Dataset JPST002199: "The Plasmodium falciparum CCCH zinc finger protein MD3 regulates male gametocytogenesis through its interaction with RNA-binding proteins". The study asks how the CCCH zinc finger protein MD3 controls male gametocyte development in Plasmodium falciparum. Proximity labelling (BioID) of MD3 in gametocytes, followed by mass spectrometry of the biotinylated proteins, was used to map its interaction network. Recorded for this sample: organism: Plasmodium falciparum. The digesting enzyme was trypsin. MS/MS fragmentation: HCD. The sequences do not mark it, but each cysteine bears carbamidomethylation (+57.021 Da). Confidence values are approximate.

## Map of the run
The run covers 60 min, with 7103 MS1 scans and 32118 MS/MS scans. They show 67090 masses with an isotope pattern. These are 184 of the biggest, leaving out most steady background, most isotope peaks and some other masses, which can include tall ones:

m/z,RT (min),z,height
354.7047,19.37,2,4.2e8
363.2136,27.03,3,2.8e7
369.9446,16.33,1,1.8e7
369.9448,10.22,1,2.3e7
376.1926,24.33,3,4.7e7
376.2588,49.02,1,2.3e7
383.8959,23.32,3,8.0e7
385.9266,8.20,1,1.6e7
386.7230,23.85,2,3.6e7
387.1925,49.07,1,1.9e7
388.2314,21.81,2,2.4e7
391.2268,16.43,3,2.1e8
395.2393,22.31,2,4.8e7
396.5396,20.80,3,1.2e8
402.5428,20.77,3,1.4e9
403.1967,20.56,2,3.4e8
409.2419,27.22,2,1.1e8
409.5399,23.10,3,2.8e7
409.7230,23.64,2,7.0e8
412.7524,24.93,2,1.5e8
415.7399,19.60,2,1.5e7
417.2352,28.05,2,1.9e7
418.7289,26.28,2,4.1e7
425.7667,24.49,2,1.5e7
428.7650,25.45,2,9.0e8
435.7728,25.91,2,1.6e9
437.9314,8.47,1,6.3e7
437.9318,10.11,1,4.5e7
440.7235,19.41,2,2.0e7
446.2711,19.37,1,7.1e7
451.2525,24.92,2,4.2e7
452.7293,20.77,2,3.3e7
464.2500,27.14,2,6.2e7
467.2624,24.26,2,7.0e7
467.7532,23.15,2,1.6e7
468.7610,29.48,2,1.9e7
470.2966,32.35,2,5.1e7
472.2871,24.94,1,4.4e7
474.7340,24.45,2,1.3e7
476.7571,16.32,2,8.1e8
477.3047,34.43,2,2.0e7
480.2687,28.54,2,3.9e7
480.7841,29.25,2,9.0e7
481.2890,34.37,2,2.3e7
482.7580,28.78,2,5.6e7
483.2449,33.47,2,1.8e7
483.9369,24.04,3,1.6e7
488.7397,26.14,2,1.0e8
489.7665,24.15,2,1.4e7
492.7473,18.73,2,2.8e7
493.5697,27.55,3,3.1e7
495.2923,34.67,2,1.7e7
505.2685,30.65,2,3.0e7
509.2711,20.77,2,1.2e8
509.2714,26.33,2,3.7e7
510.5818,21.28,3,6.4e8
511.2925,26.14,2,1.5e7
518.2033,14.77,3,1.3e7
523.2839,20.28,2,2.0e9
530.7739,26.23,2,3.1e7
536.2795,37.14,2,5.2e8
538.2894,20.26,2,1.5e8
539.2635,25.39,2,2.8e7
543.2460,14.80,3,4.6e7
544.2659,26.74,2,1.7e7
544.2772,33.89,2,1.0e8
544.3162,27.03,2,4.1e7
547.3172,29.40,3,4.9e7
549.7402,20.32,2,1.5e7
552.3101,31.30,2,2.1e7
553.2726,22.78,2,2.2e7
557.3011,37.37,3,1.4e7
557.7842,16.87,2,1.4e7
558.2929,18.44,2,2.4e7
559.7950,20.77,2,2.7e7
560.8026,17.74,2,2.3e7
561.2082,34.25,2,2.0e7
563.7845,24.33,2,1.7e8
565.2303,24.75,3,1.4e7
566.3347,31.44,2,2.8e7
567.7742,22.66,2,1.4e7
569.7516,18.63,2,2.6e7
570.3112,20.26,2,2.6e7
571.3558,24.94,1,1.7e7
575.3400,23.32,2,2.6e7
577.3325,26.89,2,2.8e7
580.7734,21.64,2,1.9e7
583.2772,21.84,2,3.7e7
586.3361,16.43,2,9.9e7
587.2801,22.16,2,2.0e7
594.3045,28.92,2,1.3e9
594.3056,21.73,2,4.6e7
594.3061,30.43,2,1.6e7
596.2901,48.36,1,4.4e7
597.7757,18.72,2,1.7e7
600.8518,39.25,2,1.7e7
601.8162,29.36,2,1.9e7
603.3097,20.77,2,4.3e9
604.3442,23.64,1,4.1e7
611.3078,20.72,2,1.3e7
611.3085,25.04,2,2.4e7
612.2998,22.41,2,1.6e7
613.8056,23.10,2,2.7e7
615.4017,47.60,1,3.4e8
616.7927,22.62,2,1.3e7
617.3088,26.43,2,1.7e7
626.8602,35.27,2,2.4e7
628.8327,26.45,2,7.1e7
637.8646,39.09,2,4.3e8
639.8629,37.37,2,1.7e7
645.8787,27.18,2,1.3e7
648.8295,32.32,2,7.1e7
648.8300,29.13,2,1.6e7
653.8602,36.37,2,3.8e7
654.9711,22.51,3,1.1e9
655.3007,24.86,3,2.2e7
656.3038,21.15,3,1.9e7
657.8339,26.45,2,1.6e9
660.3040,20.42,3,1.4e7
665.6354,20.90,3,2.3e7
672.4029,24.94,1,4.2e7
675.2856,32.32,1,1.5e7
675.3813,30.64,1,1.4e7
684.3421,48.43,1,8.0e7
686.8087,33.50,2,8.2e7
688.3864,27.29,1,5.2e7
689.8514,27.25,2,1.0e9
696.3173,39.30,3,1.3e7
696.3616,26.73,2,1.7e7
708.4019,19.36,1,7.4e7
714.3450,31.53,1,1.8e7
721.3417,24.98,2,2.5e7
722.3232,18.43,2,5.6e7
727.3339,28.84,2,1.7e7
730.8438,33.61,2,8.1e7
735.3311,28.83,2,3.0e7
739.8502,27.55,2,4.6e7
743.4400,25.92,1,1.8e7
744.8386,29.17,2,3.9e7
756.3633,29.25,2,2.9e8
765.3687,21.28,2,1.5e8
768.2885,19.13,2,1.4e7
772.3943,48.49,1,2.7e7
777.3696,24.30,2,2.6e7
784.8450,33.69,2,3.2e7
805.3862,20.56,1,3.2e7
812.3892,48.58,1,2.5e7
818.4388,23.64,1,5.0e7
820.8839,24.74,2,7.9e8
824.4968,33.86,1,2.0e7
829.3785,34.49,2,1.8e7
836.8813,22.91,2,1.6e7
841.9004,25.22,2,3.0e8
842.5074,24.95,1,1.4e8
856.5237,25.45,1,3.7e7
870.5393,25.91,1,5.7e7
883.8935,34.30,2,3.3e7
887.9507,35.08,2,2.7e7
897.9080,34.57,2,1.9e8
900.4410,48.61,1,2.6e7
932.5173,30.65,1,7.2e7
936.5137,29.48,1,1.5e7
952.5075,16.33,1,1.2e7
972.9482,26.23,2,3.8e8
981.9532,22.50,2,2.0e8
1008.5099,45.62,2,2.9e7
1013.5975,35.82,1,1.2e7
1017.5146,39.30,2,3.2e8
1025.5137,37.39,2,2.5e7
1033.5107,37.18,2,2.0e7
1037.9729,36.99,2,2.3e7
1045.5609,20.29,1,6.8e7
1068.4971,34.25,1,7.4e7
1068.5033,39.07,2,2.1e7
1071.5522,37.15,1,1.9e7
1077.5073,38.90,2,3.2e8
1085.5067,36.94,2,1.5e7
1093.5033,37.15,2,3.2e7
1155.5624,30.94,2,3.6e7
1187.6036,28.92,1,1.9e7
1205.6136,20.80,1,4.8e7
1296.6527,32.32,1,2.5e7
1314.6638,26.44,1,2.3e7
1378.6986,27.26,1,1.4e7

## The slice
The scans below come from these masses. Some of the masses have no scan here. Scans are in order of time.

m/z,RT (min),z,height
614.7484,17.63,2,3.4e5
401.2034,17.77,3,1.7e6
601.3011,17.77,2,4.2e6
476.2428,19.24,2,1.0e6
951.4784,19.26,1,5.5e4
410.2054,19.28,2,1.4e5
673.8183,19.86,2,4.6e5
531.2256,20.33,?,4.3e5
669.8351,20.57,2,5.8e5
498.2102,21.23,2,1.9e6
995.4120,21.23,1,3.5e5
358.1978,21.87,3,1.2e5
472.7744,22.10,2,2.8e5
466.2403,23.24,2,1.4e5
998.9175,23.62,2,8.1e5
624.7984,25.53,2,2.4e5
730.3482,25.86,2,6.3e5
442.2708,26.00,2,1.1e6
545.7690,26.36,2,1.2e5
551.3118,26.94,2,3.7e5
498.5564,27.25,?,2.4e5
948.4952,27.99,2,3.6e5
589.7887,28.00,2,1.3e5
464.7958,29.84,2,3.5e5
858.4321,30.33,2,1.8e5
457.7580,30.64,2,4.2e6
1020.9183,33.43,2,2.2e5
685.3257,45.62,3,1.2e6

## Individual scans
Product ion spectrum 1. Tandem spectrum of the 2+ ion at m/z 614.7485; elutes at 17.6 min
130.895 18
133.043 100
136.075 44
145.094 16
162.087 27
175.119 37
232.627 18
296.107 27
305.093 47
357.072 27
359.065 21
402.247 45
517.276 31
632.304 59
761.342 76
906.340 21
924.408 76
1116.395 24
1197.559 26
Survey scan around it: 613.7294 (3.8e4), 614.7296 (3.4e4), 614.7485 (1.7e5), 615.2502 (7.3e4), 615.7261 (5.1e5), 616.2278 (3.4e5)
Fragment annotation: [(133.043, "immonium C(cam)"), (924.408, "y7"), (761.342, "y6"), (632.304, "y5"), (305.093, "b3"), (402.247, "y3"), (136.075, "immonium Y"), (175.119, "y1"), (517.276, "y4")]
Peptide call: SGCYEDDINR
Conf.: likely, 80%
Close rivals: SGCYEDDLNR [unlikely, 15%]

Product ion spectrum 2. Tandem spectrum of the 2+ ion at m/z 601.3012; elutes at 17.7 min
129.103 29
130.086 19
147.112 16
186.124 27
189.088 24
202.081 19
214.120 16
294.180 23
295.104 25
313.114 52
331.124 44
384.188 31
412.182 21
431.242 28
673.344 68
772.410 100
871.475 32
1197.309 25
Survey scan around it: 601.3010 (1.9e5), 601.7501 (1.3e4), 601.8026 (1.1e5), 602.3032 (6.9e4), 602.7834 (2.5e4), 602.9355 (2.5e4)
Fragment annotation: [(772.410, "y6"), (673.344, "y5"), (313.114, "b3-H2O"), (331.124, "b3"), (871.475, "y7"), (129.103, "y1-H2O"), (431.242, "y3"), (186.124, "NV-CO internal"), (189.088, "a2"), (294.180, "y2"), (412.182, "b4-H2O"), (202.081, "SN internal"), (130.086, "y1-NH3"), (147.112, "y1"), (214.120, "NV internal")]
Peptide call: ESNVVNQHFK
Conf.: confident, 99%

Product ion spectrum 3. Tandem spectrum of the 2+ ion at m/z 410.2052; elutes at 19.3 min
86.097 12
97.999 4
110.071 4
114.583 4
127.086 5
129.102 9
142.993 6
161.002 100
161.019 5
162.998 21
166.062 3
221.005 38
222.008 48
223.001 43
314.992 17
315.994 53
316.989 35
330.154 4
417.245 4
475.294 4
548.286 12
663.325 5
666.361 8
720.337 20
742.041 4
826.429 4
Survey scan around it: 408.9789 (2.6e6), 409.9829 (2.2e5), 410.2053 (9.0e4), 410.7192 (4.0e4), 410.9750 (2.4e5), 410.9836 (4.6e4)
Fragment annotation: [(720.337, "y6"), (548.286, "y4"), (86.097, "immonium L/I"), (129.102, "a2"), (663.325, "y5"), (417.245, "y3")]
Peptide call: VGDMIER
Conf.: probable, 90%

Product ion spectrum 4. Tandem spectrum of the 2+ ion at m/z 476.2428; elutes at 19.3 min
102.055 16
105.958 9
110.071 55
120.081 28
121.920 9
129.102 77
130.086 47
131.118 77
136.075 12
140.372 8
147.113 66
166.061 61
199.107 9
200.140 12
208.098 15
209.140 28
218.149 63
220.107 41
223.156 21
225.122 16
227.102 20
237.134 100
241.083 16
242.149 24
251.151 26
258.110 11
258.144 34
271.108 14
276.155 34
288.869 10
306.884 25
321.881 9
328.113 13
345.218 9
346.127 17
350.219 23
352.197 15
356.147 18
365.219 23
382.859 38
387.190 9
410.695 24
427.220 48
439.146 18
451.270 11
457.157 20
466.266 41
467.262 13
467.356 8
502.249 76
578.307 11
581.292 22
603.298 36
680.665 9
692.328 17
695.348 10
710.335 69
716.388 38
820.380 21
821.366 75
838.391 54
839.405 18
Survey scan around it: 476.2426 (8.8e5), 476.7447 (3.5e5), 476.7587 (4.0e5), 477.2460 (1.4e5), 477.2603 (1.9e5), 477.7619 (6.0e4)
Fragment annotation: [(129.102, "y1-H2O"), (821.366, "y7-NH3"), (710.335, "y6"), (147.113, "y1"), (218.149, "y2"), (838.391, "y7"), (130.086, "y1-NH3"), (466.266, "y4"), (120.081, "immonium F"), (242.149, "b2"), (410.695, "y7-H2O 2+"), (365.219, "y3"), (581.292, "y5"), (820.380, "y7-H2O"), (346.127, "EDT internal"), (692.328, "y6-H2O"), (102.055, "immonium E"), (225.122, "b2-NH3"), (328.113, "EDT-H2O internal"), (200.140, "y2-H2O")]
Peptide call: IQEDTFAK
Conf.: confident, 99%
Likely also present: VHLTPEEK, 2+, precursor 476.76. Ions: b2 237.134, y2 276.155, b3 350.219, b4 451.270, y4 502.249, y5 603.298

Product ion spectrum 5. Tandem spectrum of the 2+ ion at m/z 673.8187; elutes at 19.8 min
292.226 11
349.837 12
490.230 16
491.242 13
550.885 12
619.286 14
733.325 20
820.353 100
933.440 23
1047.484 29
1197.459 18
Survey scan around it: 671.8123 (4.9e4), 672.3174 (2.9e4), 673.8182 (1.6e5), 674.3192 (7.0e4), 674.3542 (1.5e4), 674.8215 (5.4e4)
Fragment annotation: [(820.353, "y7"), (1047.484, "y9"), (933.440, "y8"), (733.325, "y6"), (490.230, "y4"), (619.286, "y5")]
Peptide call: EGINISNESNNR
Conf.: confident, 99%

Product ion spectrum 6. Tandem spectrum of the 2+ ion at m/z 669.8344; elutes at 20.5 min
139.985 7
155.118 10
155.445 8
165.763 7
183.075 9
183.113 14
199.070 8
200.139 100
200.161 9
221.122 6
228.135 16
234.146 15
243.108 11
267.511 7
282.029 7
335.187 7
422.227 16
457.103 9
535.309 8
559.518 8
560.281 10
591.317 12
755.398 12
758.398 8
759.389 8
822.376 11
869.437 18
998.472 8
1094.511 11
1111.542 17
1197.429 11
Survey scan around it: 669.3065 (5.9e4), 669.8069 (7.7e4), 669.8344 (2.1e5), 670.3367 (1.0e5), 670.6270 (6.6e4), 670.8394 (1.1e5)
Fragment annotation: [(200.139, "a2"), (869.437, "y8"), (1111.542, "y10"), (228.135, "b2"), (422.227, "y4"), (234.146, "y2"), (755.398, "y7"), (243.108, "NQ internal"), (1094.511, "y10-NH3"), (535.309, "y5")]
Peptide call: NINQNGYLSTSK
Conf.: confident, 99%

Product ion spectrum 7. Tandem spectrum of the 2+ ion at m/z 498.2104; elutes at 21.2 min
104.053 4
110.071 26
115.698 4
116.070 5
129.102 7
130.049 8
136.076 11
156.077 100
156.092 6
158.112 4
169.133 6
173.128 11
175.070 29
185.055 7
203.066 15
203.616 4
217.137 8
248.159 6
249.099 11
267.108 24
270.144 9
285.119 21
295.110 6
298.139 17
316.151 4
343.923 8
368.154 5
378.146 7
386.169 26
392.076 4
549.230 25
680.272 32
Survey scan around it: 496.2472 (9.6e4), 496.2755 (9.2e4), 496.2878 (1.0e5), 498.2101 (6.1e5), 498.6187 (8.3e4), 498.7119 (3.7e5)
Fragment annotation: [(156.077, "y1"), (680.272, "y5"), (175.070, "a2"), (110.071, "immonium H"), (386.169, "y3"), (549.230, "y4"), (267.108, "y2-H2O"), (285.119, "y2"), (298.139, "b3-H2O"), (203.066, "b2"), (136.076, "immonium Y"), (185.055, "b2-H2O"), (295.110, "MY internal"), (368.154, "y3-H2O"), (316.151, "b3"), (104.053, "immonium M")]
Peptide call: DSIMYTEH
Conf.: confident, 99%

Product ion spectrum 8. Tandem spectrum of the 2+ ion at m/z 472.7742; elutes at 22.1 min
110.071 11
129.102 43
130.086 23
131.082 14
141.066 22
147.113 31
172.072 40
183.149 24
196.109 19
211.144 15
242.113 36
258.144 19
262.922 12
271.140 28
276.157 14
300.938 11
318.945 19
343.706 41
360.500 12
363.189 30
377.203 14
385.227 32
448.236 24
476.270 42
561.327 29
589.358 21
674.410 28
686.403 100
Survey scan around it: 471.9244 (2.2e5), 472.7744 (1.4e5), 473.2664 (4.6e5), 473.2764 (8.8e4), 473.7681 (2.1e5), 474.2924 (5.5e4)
Fragment annotation: [(129.102, "y1-H2O"), (172.072, "b2"), (147.113, "y1"), (561.327, "y5"), (674.410, "y6"), (271.140, "b3"), (448.236, "y4"), (130.086, "y1-NH3"), (258.144, "y2-H2O"), (276.157, "y2"), (377.203, "y3")]
Peptide call: NGVIIATEK
Conf.: likely, 75%
Close rivals: NGVILATEK [unlikely, 25%]

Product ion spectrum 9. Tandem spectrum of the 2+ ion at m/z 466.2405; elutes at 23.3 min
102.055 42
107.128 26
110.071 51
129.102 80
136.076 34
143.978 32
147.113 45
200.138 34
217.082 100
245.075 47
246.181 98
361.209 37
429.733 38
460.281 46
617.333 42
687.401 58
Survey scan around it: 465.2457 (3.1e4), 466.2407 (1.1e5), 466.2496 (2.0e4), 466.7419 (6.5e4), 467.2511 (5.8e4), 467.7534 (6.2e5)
Fragment annotation: [(217.082, "a2"), (246.181, "y2"), (129.102, "y1-H2O"), (687.401, "y6"), (245.075, "b2"), (460.281, "y4"), (147.113, "y1"), (102.055, "immonium E"), (361.209, "y3")]
Peptide call: DENLVDVK
Conf.: confident, 99%

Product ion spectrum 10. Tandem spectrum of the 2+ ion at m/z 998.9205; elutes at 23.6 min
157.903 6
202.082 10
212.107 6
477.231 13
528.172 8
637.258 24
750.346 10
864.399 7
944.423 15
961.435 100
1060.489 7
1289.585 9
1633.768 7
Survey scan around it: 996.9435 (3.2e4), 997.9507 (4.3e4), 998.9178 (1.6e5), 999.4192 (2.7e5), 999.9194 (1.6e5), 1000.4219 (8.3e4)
Fragment annotation: [(961.435, "y8"), (637.258, "y5"), (944.423, "y8-NH3"), (477.231, "y4"), (750.346, "y6"), (202.082, "b2"), (1289.585, "y11"), (528.172, "b5-NH3"), (864.399, "y7"), (1060.489, "y9")]
Peptide call: SNDNNYDNVPNICSNEK
Conf.: confident, 99%

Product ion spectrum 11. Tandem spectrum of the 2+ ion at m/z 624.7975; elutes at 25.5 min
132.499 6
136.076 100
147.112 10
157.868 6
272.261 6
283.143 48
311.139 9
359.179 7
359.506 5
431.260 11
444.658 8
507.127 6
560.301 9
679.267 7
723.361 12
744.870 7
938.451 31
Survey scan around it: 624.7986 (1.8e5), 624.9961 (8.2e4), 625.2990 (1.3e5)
Fragment annotation: [(136.076, "immonium Y"), (283.143, "a2"), (938.451, "y8"), (723.361, "y6"), (431.260, "y4"), (147.112, "y1"), (560.301, "y5"), (311.139, "b2")]
Peptide call: YFTNYENGIK
Conf.: confident, 99%

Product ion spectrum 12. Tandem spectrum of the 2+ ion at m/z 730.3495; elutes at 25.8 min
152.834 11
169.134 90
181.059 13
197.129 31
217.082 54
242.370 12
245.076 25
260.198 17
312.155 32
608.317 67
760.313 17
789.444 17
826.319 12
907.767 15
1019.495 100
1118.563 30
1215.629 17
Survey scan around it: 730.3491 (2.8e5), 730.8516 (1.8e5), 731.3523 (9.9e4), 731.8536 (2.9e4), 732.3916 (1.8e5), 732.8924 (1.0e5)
Fragment annotation: [(1019.495, "y9"), (169.134, "PV-CO internal"), (608.317, "y11 2+"), (217.082, "a2"), (312.155, "PVD internal"), (197.129, "PV internal"), (1118.563, "y10"), (245.076, "b2"), (789.444, "y7"), (1215.629, "y11"), (260.198, "y2")]
Peptide call: DEPVDDNTSNILK
Conf.: probable, 90%

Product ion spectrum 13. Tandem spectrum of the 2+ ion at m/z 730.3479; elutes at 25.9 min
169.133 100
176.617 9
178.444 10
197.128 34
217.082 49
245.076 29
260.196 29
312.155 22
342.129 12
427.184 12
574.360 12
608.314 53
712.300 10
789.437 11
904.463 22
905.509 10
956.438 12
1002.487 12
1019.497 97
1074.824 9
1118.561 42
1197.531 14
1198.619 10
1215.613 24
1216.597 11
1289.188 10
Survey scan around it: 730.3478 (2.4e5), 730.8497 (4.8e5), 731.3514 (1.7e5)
The same precursor as scan 12 and at about the same time. The peaks in common include that scan's b2, y2, y7, y9, y10, y11 and y11 2+.
Fragment annotation: [(169.133, "PV-CO internal"), (1019.497, "y9"), (608.314, "y11 2+"), (217.082, "a2"), (1118.561, "y10"), (197.128, "PV internal"), (260.196, "y2"), (245.076, "b2"), (1215.613, "y11"), (312.155, "PVD internal"), (904.463, "y8"), (1002.487, "y9-NH3"), (427.184, "PVDD internal"), (342.129, "b3"), (574.360, "y5"), (789.437, "y7")]
Peptide call: DEPVDDNTSNILK
Conf.: confident, 99%

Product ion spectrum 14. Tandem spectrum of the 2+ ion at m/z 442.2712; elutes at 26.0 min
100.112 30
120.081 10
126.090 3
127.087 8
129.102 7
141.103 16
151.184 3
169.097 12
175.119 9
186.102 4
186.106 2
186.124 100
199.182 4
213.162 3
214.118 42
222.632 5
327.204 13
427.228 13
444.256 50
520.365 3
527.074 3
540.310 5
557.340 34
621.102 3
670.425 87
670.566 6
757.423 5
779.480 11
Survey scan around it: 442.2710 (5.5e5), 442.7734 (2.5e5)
Fragment annotation: [(186.124, "a2"), (670.425, "y6"), (444.256, "y4"), (214.118, "b2"), (557.340, "y5"), (427.228, "y4-NH3"), (327.204, "b3"), (175.119, "y1"), (540.310, "y5-NH3"), (222.632, "y4 2+"), (213.162, "VI internal")]
Peptide call: NVILPTAR
Conf.: probable, 95%

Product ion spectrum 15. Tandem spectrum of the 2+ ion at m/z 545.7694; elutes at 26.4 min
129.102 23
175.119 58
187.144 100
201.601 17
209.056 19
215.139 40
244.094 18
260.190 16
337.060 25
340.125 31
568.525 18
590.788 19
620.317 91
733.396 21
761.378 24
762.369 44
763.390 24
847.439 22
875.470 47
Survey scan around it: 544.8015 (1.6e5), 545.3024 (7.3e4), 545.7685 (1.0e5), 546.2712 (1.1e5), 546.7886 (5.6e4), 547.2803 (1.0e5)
Fragment annotation: [(620.317, "y5"), (175.119, "y1"), (340.125, "b3-H2O"), (847.439, "y7"), (733.396, "y6"), (244.094, "b2")]
Peptide call: ENNISNLMR
Conf.: confident, 99%

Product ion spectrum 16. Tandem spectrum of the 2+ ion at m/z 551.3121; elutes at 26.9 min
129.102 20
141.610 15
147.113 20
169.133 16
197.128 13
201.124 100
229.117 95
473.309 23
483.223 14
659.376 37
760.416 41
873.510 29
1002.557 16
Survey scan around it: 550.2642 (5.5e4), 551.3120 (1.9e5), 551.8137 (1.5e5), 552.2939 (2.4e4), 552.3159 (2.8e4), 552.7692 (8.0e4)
Fragment annotation: [(201.124, "a2"), (229.117, "b2"), (760.416, "y8"), (659.376, "y7"), (873.510, "y9"), (473.309, "y5"), (147.113, "y1"), (129.102, "y1-H2O"), (1002.557, "y10")]
Peptide call: VELTADGGVIK
Conf.: confident, 99%

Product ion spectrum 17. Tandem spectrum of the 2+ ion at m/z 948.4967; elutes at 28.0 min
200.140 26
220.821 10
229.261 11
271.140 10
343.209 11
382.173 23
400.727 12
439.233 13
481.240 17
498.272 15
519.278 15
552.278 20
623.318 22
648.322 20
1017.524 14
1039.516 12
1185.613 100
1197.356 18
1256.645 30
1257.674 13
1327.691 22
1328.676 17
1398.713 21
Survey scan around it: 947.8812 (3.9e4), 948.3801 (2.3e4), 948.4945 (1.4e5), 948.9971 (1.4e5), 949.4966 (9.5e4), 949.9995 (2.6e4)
Fragment annotation: [(1185.613, "y13"), (1256.645, "y14"), (200.140, "a2"), (382.173, "b5-NH3"), (623.318, "b8-NH3"), (1327.691, "y15"), (1398.713, "y16"), (552.278, "b7-NH3"), (648.322, "y6"), (481.240, "b6-NH3"), (498.272, "b6"), (519.278, "y5"), (1017.524, "y11"), (439.233, "PAGAAA internal"), (271.140, "GGGV internal")]
Peptide call: NIGGGVAAAPAGAAAVETAEAK
Conf.: probable, 90%

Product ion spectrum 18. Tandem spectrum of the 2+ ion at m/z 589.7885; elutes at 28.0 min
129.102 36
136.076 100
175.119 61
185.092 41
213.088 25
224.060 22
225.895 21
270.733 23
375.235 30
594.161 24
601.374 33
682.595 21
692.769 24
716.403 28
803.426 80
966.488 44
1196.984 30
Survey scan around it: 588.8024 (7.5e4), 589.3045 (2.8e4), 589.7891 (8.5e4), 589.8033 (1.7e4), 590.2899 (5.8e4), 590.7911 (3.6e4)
Fragment annotation: [(136.076, "immonium Y"), (803.426, "y7"), (175.119, "y1"), (966.488, "y8"), (185.092, "a2"), (601.374, "y5"), (716.403, "y6"), (213.088, "b2")]
Peptide call: DPYSDIALER
Conf.: confident, 99%

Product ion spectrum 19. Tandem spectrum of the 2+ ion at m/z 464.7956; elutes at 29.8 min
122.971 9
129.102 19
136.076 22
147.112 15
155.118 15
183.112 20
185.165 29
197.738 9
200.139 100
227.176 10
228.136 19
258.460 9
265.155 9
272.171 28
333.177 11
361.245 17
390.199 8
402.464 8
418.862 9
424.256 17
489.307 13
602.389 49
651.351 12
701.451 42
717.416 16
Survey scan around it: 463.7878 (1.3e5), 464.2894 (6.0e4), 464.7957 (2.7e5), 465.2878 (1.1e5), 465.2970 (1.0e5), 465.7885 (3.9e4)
Fragment annotation: [(200.139, "a2"), (602.389, "y5"), (701.451, "y6"), (129.102, "y1-H2O"), (228.136, "b2"), (361.245, "y3"), (147.112, "y1"), (489.307, "y4")]
Peptide call: NLVLQTIK
Conf.: confident, 99%

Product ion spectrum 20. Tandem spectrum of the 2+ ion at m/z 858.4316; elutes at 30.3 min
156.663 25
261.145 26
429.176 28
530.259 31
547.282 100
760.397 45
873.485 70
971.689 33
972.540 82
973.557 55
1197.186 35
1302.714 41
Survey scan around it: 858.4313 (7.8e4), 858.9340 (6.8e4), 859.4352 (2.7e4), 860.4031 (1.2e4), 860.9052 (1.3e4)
Fragment annotation: [(547.282, "y5"), (972.540, "y9"), (873.485, "y8"), (760.397, "y7"), (530.259, "y5-NH3")]
Peptide call: DGNQDTIVINVPSTSR
Conf.: probable, 90%

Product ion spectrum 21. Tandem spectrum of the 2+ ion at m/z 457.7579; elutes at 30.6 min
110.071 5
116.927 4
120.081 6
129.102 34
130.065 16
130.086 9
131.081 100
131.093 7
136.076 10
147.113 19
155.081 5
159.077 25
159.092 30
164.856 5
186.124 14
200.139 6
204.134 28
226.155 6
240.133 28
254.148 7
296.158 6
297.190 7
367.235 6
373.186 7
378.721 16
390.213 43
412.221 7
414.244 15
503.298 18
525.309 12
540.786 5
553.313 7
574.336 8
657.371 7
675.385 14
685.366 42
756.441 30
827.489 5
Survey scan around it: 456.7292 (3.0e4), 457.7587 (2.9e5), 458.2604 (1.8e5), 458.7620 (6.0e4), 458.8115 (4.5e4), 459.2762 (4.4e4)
Fragment annotation: [(390.213, "y3"), (129.102, "y1-H2O"), (159.092, "immonium W"), (204.134, "y2"), (147.113, "y1"), (503.298, "y4"), (414.244, "y7 2+"), (186.124, "y2-H2O"), (525.309, "b5"), (130.086, "y1-NH3"), (412.221, "b4"), (373.186, "y3-NH3"), (827.489, "y7")]
Peptide call: SNPLLWGK
Conf.: probable, 95%

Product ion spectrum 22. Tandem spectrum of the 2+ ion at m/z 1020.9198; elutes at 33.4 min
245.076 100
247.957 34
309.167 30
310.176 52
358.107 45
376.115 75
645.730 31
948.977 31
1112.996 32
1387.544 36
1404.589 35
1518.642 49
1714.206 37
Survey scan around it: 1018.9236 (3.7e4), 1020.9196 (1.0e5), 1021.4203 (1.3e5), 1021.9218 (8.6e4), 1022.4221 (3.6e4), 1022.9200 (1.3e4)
Fragment annotation: [(245.076, "b2"), (376.115, "b3"), (310.176, "y2"), (1518.642, "y12"), (358.107, "b3-H2O"), (1404.589, "y11")]
Peptide call: EDMFNDTLNNNMYEYK
Conf.: probable, 90%

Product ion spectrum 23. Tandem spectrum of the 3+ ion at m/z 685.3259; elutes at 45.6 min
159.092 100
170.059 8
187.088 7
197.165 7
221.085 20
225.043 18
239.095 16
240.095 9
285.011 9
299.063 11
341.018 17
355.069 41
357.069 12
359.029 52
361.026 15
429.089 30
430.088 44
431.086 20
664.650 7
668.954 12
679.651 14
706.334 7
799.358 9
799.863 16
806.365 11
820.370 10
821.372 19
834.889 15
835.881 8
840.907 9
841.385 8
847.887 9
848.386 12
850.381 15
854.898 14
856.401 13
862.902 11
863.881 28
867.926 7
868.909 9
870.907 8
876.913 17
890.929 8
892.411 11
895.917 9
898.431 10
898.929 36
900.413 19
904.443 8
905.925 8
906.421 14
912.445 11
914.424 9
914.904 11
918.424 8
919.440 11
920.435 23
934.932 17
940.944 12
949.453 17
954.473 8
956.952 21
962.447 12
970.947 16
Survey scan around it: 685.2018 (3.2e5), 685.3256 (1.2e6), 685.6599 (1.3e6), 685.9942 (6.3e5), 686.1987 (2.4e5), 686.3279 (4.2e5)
Fragment annotation: none made
Peptide call: not identified

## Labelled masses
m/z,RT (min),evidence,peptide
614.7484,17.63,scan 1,SGCYEDDINR (I or L uncertain)
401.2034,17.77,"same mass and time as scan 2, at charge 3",ESNVVNQHFK
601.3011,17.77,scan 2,ESNVVNQHFK
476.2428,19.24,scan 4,IQEDTFAK
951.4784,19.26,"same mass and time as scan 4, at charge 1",IQEDTFAK
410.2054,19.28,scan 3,VGDMIER
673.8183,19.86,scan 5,EGINISNESNNR
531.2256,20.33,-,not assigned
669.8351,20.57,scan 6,NINQNGYLSTSK
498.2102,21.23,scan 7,DSIMYTEH
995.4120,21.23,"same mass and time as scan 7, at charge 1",DSIMYTEH
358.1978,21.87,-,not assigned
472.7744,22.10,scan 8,NGVIIATEK (I or L uncertain)
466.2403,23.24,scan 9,DENLVDVK
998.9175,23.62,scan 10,SNDNNYDNVPNICSNEK
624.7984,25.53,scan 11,YFTNYENGIK
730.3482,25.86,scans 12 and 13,DEPVDDNTSNILK
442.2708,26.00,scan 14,NVILPTAR
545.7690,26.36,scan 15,ENNISNLMR
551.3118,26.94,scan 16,VELTADGGVIK
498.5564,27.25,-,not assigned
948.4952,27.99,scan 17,NIGGGVAAAPAGAAAVETAEAK
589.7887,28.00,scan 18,DPYSDIALER
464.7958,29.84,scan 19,NLVLQTIK
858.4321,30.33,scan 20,DGNQDTIVINVPSTSR
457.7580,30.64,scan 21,SNPLLWGK
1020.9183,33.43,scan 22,EDMFNDTLNNNMYEYK
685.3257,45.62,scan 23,not assigned